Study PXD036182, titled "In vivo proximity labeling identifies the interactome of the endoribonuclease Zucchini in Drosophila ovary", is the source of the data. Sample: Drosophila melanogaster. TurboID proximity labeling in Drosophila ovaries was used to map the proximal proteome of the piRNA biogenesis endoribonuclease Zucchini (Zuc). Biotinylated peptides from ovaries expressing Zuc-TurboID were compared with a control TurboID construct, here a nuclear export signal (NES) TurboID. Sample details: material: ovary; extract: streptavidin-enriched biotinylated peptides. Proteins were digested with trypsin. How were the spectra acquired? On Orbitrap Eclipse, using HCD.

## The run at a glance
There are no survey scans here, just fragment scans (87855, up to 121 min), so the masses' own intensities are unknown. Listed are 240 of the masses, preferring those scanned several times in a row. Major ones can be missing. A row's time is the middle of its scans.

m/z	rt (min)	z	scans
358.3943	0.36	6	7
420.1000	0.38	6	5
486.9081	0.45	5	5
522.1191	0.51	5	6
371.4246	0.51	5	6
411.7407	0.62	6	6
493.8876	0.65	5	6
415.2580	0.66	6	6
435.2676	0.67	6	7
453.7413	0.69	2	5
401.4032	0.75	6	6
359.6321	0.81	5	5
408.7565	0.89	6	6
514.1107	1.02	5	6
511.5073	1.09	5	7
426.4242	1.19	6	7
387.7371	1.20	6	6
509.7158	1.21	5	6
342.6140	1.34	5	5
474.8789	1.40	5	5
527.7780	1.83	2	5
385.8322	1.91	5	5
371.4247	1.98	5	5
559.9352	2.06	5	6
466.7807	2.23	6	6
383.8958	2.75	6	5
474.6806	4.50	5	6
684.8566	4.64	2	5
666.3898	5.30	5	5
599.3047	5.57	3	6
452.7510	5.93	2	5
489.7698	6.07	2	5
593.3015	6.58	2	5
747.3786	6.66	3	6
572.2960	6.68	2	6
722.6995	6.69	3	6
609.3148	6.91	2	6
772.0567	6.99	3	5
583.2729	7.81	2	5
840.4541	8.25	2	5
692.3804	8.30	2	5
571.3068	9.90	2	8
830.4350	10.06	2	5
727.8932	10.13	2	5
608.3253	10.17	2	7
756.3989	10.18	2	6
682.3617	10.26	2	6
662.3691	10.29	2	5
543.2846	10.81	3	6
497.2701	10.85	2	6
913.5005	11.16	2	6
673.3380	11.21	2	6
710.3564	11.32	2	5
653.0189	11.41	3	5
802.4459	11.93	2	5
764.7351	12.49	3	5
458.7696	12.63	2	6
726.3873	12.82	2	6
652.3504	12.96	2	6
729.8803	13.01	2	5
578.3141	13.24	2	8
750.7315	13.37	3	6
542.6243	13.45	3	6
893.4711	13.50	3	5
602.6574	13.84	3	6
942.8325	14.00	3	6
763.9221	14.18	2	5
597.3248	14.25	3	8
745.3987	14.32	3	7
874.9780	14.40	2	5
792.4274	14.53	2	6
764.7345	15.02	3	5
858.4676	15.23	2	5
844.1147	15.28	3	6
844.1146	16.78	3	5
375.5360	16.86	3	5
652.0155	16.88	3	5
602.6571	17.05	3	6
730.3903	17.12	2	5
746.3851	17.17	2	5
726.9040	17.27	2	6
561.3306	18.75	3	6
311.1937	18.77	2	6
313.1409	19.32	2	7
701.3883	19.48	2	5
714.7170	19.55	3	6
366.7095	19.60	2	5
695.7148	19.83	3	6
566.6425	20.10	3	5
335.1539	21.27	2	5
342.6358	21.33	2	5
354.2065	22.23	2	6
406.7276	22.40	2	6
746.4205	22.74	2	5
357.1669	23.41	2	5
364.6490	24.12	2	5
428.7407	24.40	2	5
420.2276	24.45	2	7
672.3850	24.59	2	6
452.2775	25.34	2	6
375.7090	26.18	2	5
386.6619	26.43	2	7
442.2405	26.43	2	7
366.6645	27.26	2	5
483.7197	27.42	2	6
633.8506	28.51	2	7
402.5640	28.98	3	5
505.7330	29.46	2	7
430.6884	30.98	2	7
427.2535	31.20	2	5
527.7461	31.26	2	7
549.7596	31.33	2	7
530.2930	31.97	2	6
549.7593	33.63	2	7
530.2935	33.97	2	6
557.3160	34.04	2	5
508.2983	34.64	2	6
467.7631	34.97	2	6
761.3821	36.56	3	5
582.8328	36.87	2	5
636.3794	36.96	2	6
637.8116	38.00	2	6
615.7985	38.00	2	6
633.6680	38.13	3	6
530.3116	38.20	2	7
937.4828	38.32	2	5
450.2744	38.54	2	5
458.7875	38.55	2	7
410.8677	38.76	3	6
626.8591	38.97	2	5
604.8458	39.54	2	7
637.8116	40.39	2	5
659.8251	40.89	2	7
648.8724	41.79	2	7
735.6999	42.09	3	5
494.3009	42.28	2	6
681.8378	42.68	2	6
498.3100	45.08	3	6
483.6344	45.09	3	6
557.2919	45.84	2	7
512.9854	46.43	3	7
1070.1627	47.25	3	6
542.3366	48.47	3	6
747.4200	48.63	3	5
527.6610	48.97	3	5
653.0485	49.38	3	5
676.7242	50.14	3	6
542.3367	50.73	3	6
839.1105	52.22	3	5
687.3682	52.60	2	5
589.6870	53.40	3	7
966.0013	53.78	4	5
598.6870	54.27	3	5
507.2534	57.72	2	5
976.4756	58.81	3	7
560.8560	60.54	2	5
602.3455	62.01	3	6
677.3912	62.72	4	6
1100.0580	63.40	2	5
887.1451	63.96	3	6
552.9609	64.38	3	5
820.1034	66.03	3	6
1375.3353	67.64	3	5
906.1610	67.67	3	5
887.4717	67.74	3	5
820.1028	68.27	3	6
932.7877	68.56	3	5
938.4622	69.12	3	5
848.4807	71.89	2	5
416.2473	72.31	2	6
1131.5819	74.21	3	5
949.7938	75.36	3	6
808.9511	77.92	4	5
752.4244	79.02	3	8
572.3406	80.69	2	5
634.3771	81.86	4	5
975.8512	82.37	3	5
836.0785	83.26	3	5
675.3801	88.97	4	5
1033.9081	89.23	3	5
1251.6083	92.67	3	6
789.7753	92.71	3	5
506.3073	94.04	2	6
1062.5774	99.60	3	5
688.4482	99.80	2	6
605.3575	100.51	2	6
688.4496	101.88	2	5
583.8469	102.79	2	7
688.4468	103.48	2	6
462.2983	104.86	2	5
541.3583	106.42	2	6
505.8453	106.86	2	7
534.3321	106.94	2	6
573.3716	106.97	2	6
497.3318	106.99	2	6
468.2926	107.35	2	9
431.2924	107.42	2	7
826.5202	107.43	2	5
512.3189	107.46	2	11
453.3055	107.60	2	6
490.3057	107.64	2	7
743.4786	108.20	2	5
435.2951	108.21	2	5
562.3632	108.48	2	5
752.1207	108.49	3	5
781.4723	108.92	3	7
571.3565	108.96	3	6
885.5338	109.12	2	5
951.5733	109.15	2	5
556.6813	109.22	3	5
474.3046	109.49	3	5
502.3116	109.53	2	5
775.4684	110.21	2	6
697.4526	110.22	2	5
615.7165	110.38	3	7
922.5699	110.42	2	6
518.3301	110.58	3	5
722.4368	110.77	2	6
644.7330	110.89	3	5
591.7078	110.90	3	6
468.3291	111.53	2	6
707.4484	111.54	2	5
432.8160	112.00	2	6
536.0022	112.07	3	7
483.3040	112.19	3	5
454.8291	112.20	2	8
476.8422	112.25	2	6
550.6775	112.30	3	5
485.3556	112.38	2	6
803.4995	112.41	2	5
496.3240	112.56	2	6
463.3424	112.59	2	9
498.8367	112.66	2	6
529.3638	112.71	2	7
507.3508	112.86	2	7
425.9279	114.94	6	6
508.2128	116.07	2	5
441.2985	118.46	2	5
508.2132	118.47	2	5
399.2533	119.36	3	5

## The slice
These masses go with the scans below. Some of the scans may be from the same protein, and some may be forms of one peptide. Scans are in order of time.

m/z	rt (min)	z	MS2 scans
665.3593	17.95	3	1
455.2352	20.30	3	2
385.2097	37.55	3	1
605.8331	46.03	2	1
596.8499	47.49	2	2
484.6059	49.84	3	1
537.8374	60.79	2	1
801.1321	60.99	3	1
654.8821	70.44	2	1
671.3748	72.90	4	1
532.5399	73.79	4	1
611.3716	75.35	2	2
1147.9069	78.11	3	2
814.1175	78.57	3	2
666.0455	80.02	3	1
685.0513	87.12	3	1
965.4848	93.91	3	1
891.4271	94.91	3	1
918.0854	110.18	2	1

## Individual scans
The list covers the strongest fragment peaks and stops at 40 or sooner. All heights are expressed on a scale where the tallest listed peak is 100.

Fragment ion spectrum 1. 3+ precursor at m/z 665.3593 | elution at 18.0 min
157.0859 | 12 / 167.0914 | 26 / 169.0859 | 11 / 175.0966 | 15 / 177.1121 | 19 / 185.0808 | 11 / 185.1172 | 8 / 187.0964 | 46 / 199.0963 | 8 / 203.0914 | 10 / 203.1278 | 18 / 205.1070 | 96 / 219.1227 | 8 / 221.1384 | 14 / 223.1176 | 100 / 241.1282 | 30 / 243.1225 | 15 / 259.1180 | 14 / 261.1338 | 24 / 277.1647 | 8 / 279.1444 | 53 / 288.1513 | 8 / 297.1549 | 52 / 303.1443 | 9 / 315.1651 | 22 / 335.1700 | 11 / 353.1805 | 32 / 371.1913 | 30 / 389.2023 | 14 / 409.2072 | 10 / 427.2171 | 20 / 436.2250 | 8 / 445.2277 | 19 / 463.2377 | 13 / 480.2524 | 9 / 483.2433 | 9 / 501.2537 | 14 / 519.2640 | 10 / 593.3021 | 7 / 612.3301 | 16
Assigned peaks: no ion series assigned
Sequence: no peptide assigned

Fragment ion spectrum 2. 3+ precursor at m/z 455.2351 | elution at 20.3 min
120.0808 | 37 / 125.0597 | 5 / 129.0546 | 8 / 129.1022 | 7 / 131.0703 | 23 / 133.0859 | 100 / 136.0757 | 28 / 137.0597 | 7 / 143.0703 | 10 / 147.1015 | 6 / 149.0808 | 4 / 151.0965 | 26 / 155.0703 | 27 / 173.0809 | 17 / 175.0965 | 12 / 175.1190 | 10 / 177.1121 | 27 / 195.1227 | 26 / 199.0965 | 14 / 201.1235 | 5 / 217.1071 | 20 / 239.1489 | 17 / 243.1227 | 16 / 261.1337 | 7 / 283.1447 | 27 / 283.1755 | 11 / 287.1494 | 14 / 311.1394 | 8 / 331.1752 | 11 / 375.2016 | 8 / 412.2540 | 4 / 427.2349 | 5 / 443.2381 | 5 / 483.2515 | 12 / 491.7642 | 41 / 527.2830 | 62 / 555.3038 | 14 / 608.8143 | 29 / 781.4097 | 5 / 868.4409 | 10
Assigned peaks: y9++ 527.2830, y8++ 491.7642, immonium F 120.0808, y10++ 608.8143, immonium Y 136.0757, a2+ 283.1447, y4+ 555.3038, y8-NH3++ 483.2515, int. SSR 331.1752, y7-NH3+ 868.4409, y1+ 175.1190, b2+ 311.1394, y7++ 443.2381, y6-NH3+ 781.4097
Sequence: FYAPSSRPPWR [99%]

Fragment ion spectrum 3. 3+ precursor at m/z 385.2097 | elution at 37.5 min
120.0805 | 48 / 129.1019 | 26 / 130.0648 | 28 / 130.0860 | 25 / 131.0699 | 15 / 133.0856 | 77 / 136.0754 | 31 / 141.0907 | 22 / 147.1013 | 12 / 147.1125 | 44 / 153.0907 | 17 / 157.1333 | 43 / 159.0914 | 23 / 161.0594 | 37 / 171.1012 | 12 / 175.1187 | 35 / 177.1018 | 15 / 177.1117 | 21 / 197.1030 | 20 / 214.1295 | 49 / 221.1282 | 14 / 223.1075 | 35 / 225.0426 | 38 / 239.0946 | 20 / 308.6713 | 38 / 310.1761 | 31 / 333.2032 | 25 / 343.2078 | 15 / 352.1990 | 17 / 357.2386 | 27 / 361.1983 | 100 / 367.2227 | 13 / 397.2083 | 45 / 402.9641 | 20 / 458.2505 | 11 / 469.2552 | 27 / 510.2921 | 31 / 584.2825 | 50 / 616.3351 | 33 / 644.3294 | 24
Assigned peaks: b3+ 361.1983, b2+ 214.1295, immonium F 120.0805, y3+ 397.2083, y1+ 147.1125, a5+ 616.3351, y2+ 310.1761, immonium Y 136.0754, y4+ 510.2921, y1-H2O+ 129.1019, y1-NH3+ 130.0860, a3+ 333.2032, b5+ 644.3294, immonium W 159.0914, b2-NH3+ 197.1030, b4+ 458.2505
Sequence: GRFPWLSYK [99%]

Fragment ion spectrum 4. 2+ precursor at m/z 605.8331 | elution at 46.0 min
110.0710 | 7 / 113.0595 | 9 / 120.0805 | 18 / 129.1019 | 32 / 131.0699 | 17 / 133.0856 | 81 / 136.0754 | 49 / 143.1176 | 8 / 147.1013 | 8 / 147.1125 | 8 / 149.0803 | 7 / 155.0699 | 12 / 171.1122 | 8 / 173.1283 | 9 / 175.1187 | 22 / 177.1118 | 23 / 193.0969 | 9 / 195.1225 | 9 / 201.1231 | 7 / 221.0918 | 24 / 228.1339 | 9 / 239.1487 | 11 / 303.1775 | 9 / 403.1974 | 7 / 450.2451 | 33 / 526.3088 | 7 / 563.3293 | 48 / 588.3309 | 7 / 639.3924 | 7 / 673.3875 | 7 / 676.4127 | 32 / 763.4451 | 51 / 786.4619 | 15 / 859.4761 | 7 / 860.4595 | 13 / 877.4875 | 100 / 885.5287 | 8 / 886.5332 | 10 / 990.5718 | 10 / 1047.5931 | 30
Assigned peaks: y7+ 877.4875, y6+ 763.4451, immonium Y 136.0754, y4+ 563.3293, y3+ 450.2451, y5+ 676.4127, y9+ 1047.5931, b2+ 221.0918, y1+ 175.1187, immonium F 120.0805, y7-NH3+ 860.4595, y8+ 990.5718, a2+ 193.0969, y2+ 303.1775, int. SI-CO 173.1283, int. IN 228.1339, int. GI-CO 143.1176, int. GI 171.1122, y7-H2O+ 859.4761, int. SI 201.1231
Sequence: YGINSILFQR [99%]

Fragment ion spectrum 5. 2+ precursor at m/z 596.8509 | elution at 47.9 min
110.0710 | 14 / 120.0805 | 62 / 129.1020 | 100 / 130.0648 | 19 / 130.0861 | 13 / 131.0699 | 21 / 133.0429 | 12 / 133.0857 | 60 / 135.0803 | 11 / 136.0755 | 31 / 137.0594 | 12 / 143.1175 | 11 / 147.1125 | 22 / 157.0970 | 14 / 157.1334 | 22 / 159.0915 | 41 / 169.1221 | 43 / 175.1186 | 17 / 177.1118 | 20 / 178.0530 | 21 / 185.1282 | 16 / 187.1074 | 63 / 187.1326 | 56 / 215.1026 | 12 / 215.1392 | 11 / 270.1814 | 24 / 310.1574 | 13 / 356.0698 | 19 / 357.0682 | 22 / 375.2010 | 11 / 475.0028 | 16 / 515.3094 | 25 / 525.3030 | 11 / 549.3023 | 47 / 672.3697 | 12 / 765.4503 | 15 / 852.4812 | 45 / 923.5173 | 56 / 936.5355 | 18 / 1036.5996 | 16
Assigned peaks: a2+ 129.1020, immonium F 120.0805, y9+ 923.5173, y8+ 852.4812, b3+ 270.1814, y1+ 147.1125, y10+ 1036.5996, y7+ 765.4503, b2+ 157.0970, y1-NH3+ 130.0861
Sequence: GVIASSFGTLLK [90%]

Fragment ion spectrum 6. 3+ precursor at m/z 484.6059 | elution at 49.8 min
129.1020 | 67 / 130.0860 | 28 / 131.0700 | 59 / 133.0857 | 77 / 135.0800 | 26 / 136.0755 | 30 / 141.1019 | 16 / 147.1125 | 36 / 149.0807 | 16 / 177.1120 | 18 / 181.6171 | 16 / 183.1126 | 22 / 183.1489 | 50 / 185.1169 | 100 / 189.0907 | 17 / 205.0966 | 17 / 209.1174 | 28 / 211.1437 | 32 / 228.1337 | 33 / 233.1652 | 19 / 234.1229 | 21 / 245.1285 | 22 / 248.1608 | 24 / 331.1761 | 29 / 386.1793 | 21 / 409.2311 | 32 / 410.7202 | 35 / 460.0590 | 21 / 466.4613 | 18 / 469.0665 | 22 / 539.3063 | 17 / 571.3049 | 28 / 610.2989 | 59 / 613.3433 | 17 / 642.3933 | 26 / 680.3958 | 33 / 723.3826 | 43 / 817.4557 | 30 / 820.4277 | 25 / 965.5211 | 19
Assigned peaks: y1-H2O+ 129.1020, y1+ 147.1125, b2+ 228.1337, y6+ 680.3958, y7++ 409.2311, immonium Y 136.0755, y7+ 817.4557, y1-NH3+ 130.0860, y2+ 248.1608, y9++ 539.3063
Sequence: LNFLFHGYLVTK [99%]

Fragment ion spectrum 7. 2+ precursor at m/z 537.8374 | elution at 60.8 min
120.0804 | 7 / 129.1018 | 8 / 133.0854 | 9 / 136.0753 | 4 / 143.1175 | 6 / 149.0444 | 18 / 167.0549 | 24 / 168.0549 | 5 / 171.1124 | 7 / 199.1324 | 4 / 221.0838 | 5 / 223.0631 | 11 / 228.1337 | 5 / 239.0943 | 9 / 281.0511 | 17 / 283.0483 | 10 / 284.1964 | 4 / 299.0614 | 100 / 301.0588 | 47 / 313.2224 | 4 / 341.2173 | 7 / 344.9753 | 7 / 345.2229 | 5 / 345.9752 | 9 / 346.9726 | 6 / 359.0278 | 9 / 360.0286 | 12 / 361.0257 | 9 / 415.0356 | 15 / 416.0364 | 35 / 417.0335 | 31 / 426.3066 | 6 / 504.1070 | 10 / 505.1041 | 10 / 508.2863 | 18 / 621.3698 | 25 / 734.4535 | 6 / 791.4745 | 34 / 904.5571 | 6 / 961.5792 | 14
Assigned peaks: y7+ 791.4745, y5+ 621.3698, y4+ 508.2863, y9+ 961.5792, b2+ 171.1124, b4+ 341.2173, y6+ 734.4535, y8+ 904.5571, a2+ 143.1175, y3+ 345.2229, int. GLG 228.1337, a4+ 313.2224, b3+ 284.1964, immonium Y 136.0753
Sequence: LGLGLLYLGR [99%]

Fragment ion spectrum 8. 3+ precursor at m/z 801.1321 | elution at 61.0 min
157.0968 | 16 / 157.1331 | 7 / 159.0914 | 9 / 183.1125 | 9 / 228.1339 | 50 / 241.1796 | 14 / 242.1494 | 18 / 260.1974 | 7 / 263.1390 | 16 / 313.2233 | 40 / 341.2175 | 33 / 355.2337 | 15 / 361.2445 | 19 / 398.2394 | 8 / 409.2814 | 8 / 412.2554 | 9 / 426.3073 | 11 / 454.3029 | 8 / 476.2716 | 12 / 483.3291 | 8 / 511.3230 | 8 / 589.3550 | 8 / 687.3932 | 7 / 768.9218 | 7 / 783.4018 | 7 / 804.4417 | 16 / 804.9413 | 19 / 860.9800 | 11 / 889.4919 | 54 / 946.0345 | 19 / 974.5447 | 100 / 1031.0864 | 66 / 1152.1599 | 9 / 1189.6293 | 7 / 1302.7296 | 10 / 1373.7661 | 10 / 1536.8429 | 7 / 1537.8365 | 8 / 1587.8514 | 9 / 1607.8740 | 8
Assigned peaks: y19++ 974.5447, y20++ 1031.0864, y17++ 889.4919, b3+ 228.1339, a4+ 313.2233, b4+ 341.2175, y3+ 361.2445, y15++ iso1 804.9413, y18++ 946.0345, int. GAI 242.1494, b2+ 157.0968, y15++ 804.4417, int. GAIL 355.2337, y4+ 476.2716, a5+ 426.3073, y16++ 860.9800, y12+ 1302.7296, y13+ 1373.7661, b6+ 511.3230, y15+ 1607.8740, y5+ 589.3550, a6+ 483.3291, y14+ iso1 1537.8365, b5+ 454.3029, y2+ 260.1974, y13++ 687.3932, y14+ 1536.8429, y14++ 768.9218
Sequence: VGAILGLGIAYAGSNRSIVIDTLK [99%]

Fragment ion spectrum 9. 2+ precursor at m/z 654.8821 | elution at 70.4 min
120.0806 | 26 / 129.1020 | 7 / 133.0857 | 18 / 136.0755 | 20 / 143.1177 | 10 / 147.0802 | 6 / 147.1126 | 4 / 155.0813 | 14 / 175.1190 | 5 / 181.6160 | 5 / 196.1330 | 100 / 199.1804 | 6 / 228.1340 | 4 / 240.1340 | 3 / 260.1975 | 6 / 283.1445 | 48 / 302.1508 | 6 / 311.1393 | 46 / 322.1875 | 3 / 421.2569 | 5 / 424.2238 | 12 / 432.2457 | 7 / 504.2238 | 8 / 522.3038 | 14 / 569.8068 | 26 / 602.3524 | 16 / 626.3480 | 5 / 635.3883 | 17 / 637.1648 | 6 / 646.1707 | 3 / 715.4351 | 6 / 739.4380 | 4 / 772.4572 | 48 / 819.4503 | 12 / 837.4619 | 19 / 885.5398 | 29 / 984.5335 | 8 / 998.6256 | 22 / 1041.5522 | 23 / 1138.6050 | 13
Assigned peaks: a2+ 283.1445, y8+ 772.4572, b2+ 311.1393, y9+ 885.5398, immonium F 120.0806, y10+ 998.6256, immonium Y 136.0755, y6+ 602.3524, b3+ 424.2238, y4+ 432.2457, y1-H2O+ 129.1020, y7+ 715.4351, y2+ 260.1975, int. GLG 228.1340, y1+ 147.1126
Sequence: FYLIGLGLGDLK [99%]

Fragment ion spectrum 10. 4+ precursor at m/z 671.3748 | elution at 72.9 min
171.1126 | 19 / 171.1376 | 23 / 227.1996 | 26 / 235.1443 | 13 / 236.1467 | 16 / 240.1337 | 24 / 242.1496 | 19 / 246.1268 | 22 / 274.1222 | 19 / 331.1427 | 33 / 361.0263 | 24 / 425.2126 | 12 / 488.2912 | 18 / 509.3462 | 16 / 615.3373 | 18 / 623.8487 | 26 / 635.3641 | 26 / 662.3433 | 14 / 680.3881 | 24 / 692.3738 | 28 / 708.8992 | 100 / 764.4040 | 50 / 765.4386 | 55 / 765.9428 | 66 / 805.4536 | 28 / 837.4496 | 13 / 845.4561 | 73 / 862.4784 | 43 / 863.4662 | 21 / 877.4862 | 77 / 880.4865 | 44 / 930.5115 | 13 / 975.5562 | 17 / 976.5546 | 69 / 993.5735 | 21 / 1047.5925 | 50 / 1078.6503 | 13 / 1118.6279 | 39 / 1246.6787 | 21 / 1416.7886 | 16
Assigned peaks: y13++ 708.8992, y7+ 877.4862, y15++ 845.4561, y8+ 976.5546, y14++ iso1 765.9428, y14++ 765.4386, y6+ 764.4040, y9+ 1047.5925, b8+ 880.4865, b8-H2O+ 862.4784, y10+ 1118.6279, int. GIC(+57.02) 331.1427, b6-H2O+ 692.3738, b7-H2O+ 805.4536, y11++ 623.8487, y5+ 635.3641, y12++ 680.3881, int. IC(+57.02)-CO 246.1268, b8-NH3+ 863.4662, b9+ 993.5735, y11+ 1246.6787, int. IC(+57.02) 274.1222, int. LG 171.1126, int. LQ 242.1496, y4+ 488.2912, y11-NH3++ 615.3373, b9-H2O+ 975.5562, y13+ 1416.7886, y17++ 930.5115
Sequence: ENQKPLLGIC(+57.02)LGLQAAVIEFARNK [99%]

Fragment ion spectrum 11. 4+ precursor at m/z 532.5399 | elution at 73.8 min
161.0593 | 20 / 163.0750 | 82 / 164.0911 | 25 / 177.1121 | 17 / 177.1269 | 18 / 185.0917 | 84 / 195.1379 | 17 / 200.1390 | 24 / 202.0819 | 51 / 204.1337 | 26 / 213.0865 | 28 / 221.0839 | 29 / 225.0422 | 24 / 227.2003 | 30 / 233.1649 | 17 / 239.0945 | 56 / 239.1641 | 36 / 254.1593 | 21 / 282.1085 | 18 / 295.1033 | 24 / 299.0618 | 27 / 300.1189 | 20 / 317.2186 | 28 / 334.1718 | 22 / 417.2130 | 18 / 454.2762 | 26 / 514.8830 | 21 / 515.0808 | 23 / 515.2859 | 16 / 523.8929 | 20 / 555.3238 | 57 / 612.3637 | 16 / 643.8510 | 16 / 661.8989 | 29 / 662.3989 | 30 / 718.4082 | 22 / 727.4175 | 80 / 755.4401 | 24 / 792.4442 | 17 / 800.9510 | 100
Assigned peaks: y14++ 800.9510, a2+ 185.0917, y13++ 727.4175, y5+ 555.3238, int. SN 202.0819, y12++ iso1 662.3989, y12++ 661.8989, y3+ 317.2186, b2+ 213.0865, y2+ 204.1337, y4+ 454.2762, y7+ 755.4401, y13-H2O++ 718.4082, b3+ 300.1189, b3-H2O+ 282.1085, y14-NH3++ 792.4442, y11++ 612.3637
Sequence: DPSNLFMVRIAQSLTHLGK [99%]

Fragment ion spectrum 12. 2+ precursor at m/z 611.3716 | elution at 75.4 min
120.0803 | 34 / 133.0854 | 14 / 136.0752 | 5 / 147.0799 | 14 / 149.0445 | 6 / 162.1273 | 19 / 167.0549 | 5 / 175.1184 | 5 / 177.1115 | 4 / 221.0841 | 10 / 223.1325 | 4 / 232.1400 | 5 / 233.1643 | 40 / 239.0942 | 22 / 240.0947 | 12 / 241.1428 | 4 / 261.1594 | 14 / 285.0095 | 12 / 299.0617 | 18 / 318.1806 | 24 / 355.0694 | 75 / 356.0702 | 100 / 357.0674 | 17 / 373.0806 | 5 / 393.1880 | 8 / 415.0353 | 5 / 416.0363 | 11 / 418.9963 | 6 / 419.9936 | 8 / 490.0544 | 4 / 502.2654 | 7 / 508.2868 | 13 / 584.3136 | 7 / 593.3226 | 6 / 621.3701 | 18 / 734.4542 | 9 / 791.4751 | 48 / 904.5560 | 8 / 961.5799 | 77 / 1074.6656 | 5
Against scan 7, the neutral mass is about 147.07 Da heavier. The peaks in common include that scan's y4+, y5+, y6+, y7+, y8+ and y9+. Shifted by that mass: that scan's b2+ to 318.1806 (b3+ here).
Assigned peaks: y9+ 961.5799, y7+ 791.4751, a2+ 233.1643, immonium F 120.0803, b3+ 318.1806, y5+ 621.3701, b2+ 261.1594, y4+ 508.2868, y6+ 734.4542, y8+ 904.5560, immonium Y 136.0752, y10+ 1074.6656, y2+ 232.1400, y1+ 175.1184
Sequence: FLGLGLLYLGR [99%]

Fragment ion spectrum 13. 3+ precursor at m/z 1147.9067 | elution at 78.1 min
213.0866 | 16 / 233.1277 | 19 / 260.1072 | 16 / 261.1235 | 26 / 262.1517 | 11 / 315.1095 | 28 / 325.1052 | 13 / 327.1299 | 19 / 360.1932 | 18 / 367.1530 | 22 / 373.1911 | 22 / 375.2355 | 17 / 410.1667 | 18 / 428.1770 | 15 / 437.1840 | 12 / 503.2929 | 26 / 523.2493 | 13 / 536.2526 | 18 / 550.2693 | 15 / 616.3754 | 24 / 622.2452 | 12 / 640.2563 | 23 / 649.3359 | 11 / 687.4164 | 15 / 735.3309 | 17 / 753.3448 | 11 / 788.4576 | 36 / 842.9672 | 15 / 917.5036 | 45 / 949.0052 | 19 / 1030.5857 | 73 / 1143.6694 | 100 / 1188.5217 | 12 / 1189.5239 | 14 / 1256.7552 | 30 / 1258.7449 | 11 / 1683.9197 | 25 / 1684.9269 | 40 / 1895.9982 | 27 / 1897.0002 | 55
Assigned peaks: y10+ 1143.6694, y9+ 1030.5857, y17+ iso1 1897.0002, y8+ 917.5036, y15+ iso1 1684.9269, y7+ 788.4576, y11+ 1256.7552, y17+ 1895.9982, y4+ 503.2929, int. YP 261.1235, y15+ 1683.9197, y5+ 616.3754, int. PDPDNT 640.2563, b3+ 373.1911, int. PDN 327.1299, int. YP-CO 233.1277, b4+ 536.2526, int. PYV 360.1932, y3+ 375.2355, int. PD 213.0866, b2+ 260.1072, int. C(+57.02)LYL 550.2693, y6+ 687.4164, int. PDNT 428.1770, int. C(+57.02)LY 437.1840, y2+ 262.1517, b5+ 649.3359
Sequence: VC(+57.02)LYLQSC(+57.02)YPYVPDPDNTIILETALQLSR [99%]

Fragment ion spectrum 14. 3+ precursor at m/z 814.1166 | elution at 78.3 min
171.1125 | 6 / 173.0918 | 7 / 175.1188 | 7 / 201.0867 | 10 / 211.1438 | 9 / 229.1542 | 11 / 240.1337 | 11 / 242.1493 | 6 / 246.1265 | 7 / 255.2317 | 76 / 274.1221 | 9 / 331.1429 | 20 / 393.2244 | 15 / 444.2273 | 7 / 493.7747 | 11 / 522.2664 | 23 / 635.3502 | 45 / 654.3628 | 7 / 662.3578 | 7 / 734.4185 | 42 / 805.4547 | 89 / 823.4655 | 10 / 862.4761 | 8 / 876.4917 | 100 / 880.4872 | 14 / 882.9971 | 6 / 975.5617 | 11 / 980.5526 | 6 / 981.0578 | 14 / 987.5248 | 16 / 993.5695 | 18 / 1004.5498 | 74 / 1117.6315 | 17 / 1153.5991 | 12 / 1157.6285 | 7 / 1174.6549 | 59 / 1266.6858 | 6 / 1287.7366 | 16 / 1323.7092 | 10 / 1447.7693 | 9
Against scan 10, this peptide measures about 242.14 Da lighter. The peaks in common include that scan's b8+ and b9+. Shifted by that mass: scan 10's y5+ to 393.2244 (y3+ here), y6+ to 522.2664 (y4+ here), y7+ to 635.3502 (y5+ here), y8+ to 734.4185 (y6+ here), y9+ to 805.4547 (y7+ here).
Assigned peaks: y8+ 876.4917, y7+ 805.4547, y9+ 1004.5498, y11+ 1174.6549, y5+ 635.3502, y6+ 734.4185, y4+ 522.2664, int. GIC(+57.02) 331.1429, b9+ 993.5695, y10+ 1117.6315, y12+ 1287.7366, y9-NH3+ 987.5248, y3+ 393.2244, b8+ 880.4872, b10+ 1153.5991, b9-H2O+ 975.5617, y9-H2O++ 493.7747, b7+ 823.4655, b12+ 1323.7092, y13+ 1447.7693, int. PL 211.1438, int. IC(+57.02) 274.1221, b8-H2O+ 862.4761, int. IC(+57.02)-CO 246.1265, int. PLLGIC(+57.02) 654.3628, y11-NH3+ 1157.6285, y1+ 175.1188, int. LGIC(+57.02) 444.2273, b12++ 662.3578, int. LQ 242.1493, b11+ 1266.6858, int. LG 171.1125
Sequence: ENQKPLLGIC(+57.02)LGLQAAVIEFAR [99%]

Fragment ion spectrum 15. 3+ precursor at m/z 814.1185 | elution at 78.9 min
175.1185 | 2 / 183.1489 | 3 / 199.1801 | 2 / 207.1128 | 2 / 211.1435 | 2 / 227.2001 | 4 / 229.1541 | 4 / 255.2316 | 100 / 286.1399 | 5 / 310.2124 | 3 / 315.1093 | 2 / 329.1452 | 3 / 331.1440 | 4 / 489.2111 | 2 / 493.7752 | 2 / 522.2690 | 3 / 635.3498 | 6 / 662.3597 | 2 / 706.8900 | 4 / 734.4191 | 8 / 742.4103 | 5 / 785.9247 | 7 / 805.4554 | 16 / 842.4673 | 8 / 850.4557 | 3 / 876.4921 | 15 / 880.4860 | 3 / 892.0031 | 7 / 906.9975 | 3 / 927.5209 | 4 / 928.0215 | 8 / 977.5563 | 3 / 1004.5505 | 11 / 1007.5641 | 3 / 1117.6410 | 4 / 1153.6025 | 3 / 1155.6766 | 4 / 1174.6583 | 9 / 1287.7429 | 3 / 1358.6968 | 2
The same precursor as scan 14. The peaks in common include scan 14's y5+, y6+, y7+, y8+, y9+, y10+, y11+ and y12+.
Assigned peaks: y7+ 805.4554, y8+ 876.4921, y9+ 1004.5505, y11+ 1174.6583, y6+ 734.4191, y5+ 635.3498, int. GIC(+57.02) 331.1440, y10+ 1117.6410, y12+ 1287.7429, y4+ 522.2690, b8+ 880.4860, b10+ 1153.6025, b12++ 662.3597, y1+ 175.1185, y9-H2O++ 493.7752
Sequence: ENQKPLLGIC(+57.02)LGLQAAVIEFAR [99%]

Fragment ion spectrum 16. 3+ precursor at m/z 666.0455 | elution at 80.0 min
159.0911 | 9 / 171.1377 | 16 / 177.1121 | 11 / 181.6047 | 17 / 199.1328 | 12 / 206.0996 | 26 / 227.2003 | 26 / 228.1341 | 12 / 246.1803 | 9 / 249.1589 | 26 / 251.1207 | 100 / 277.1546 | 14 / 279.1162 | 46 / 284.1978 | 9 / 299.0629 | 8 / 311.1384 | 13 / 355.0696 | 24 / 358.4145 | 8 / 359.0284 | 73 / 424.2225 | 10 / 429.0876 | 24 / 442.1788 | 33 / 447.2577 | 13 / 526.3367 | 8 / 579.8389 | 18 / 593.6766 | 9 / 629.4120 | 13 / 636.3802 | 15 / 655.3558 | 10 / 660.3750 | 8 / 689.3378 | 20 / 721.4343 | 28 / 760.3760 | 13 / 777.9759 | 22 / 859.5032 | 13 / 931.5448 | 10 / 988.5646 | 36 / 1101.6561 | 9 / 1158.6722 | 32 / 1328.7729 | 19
Assigned peaks: a2+ 251.1207, b2+ 279.1162, y9+ 988.5646, b3+ 442.1788, y11+ 1158.6722, y14++ 721.4343, int. YL-CO 249.1589, y15++ 777.9759, y13+ 1328.7729, y11++ 579.8389, y12++ 636.3802, int. YL 277.1546, y16++ 859.5032, int. FY 311.1384, int. YLIG 447.2577, int. GLG 228.1341, int. FYL 424.2225, y8+ 931.5448, y10+ 1101.6561, y2+ 246.1803, int. LIG 284.1978
Sequence: MFYLIGLGLGDLKDITVK [99%]

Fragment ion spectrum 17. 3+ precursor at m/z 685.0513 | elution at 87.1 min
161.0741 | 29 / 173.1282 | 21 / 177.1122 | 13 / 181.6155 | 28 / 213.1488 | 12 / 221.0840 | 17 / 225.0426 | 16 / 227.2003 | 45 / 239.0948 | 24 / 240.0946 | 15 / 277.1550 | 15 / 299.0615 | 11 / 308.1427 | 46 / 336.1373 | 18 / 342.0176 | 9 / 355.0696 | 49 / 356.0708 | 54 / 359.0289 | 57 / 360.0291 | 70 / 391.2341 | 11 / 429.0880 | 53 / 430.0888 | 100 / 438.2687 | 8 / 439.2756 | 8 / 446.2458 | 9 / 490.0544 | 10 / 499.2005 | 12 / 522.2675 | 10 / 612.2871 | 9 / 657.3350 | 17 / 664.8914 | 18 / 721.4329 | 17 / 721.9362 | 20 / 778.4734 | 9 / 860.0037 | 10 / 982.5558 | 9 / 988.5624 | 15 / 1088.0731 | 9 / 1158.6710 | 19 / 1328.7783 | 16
Assigned peaks: a2+ 308.1427, a1+ 161.0741, y14++ iso1 721.9362, y11+ 1158.6710, b2+ 336.1373, y13++ 664.8914, y14++ 721.4329, y13+ 1328.7783, y9+ 988.5624, b3+ 499.2005, b4+ 612.2871
Sequence: (+57.02)-MFYLIGLGLGDLKDITVK [30%]

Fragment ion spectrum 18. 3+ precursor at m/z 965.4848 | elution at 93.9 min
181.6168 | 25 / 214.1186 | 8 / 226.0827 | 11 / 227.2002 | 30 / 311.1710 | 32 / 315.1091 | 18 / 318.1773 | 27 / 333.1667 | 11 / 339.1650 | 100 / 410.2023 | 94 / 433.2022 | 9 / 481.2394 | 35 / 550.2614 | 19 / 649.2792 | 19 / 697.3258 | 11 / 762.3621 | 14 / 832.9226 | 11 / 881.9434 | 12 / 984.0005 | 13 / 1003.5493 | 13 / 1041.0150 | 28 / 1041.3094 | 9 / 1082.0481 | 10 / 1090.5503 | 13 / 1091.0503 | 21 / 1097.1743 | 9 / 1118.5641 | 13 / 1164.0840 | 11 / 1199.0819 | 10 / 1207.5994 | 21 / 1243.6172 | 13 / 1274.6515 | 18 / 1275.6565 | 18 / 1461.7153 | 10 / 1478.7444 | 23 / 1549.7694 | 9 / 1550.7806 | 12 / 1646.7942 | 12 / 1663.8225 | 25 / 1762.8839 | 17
Assigned peaks: b3+ 339.1650, b4+ 410.2023, b5+ 481.2394, a3+ 311.1710, y20++ 1041.0150, y3+ 318.1773, y16+ 1663.8225, y14+ 1478.7444, y21++ iso1 1091.0503, y23++ 1207.5994, y6+ 649.2792, b6-H2O+ 550.2614, y12+ iso1 1275.6565, y12+ 1274.6515, y17+ 1762.8839, y7+ 762.3621, y10+ 1118.5641, y19++ 984.0005, y21++ 1090.5503, y9+ 1003.5493, y16-NH3+ 1646.7942, y17++ 881.9434, y15+ iso1 1550.7806, b7-H2O+ 697.3258, b2+ 226.0827, y22++ 1164.0840, y14-NH3+ 1461.7153, y23-NH3++ 1199.0819, y4+ 433.2022, y15+ 1549.7694, int. VN 214.1186
Sequence: (-17.03)-QNLAASFVNGFVNAGFGVDKLLSEDGNK [99%]

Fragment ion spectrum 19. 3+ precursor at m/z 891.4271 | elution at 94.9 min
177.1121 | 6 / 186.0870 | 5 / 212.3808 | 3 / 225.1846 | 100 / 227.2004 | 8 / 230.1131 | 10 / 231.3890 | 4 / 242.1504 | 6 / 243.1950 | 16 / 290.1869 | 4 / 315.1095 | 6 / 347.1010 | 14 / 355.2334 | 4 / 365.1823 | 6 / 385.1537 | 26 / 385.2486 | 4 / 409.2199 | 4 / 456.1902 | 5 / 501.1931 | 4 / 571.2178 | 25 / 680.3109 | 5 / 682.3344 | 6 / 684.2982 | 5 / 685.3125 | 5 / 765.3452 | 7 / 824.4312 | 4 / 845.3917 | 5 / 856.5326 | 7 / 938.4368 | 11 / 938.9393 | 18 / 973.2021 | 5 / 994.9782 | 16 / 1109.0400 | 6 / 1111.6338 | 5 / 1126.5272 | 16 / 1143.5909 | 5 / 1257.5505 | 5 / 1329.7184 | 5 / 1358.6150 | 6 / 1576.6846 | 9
Assigned peaks: b3+ 385.1537, b5+ 571.2178, b18++ iso1 938.9393, y18++ 994.9782, y10+ 1126.5272, int. C(+57.02)AD 347.1010, b18++ 938.4368, y14+ 1576.6846, y12+ 1358.6150, y5+ 682.3344, y20++ 1109.0400, y11+ 1257.5505, b4+ 456.1902, y15++ 845.3917, b6+ 684.2982, y3+ 409.2199
Sequence: (-17.03)-QLC(+57.02)ADIISVLSMTMGSGKDC(+57.02)LAYR [99%]

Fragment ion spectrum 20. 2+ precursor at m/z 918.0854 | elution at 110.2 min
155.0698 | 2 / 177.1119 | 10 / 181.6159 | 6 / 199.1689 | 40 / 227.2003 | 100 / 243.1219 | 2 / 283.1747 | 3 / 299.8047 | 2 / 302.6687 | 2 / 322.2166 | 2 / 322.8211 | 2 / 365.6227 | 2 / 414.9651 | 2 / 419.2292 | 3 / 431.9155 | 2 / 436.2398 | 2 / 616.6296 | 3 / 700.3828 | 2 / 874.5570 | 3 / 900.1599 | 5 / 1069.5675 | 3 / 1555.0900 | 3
Assigned peaks: no ion series assigned
Sequence: no peptide assigned

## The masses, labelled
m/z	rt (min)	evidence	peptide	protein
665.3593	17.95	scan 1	not assigned	-
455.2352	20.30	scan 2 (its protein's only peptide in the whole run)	FYAPSSRPPWR	CG5382 (rests on one peptide)
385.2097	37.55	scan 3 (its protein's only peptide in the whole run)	GRFPWLSYK	Su(var)3-7 (rests on one peptide)
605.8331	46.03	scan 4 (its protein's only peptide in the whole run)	YGINSILFQR	mad2 (rests on one peptide)
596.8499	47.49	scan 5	GVIASSFGTLLK	Ctps
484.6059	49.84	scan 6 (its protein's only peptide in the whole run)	LNFLFHGYLVTK	RE10908p (Q5BIA9) (rests on one peptide)
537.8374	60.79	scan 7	LGLGLLYLGR	Rpn1
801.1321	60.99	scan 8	VGAILGLGIAYAGSNRSIVIDTLK	Rpn1
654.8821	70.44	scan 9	FYLIGLGLGDLK	Dph5
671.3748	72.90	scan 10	ENQKPLLGIC(+57.02)LGLQAAVIEFARNK	Ctps
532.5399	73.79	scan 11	DPSNLFMVRIAQSLTHLGK	Rpn1
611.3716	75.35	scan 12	FLGLGLLYLGR	Rpn1
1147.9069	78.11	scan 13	VC(+57.02)LYLQSC(+57.02)YPYVPDPDNTIILETALQLSR	Rpn1
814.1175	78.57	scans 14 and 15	ENQKPLLGIC(+57.02)LGLQAAVIEFAR	Ctps
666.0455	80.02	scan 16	MFYLIGLGLGDLKDITVK	Dph5
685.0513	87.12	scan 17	(+57.02)-MFYLIGLGLGDLKDITVK (only a guess)	Dph5, if the peptide is right
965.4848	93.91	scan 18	(-17.03)-QNLAASFVNGFVNAGFGVDKLLSEDGNK	Rpn1
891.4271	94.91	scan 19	(-17.03)-QLC(+57.02)ADIISVLSMTMGSGKDC(+57.02)LAYR	Rpn1
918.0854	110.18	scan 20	not assigned	-

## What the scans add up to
- Scans 5, 10, 14 and 15: 3 peptides of CTP synthase (Ctps, Q9VUL1). These scans cover residues 17-28 and 390-413 of its 627 residues.
- Scans 7, 8, 11, 12, 13, 18 and 19: 7 peptides of 26S proteasome non-ATPase regulatory subunit 2 (Rpn1, Q9VW54). These scans cover residues 118-141, 225-253, 366-393, 475-498, 560-570 and 766-784 of its 919 residues.
- Scans 9 and 16: 2 peptides of diphthine methyl ester synthase (Dph5, Q8IN02). These scans cover residues 1-18 of its 281 residues. Scan 17 may belong here too.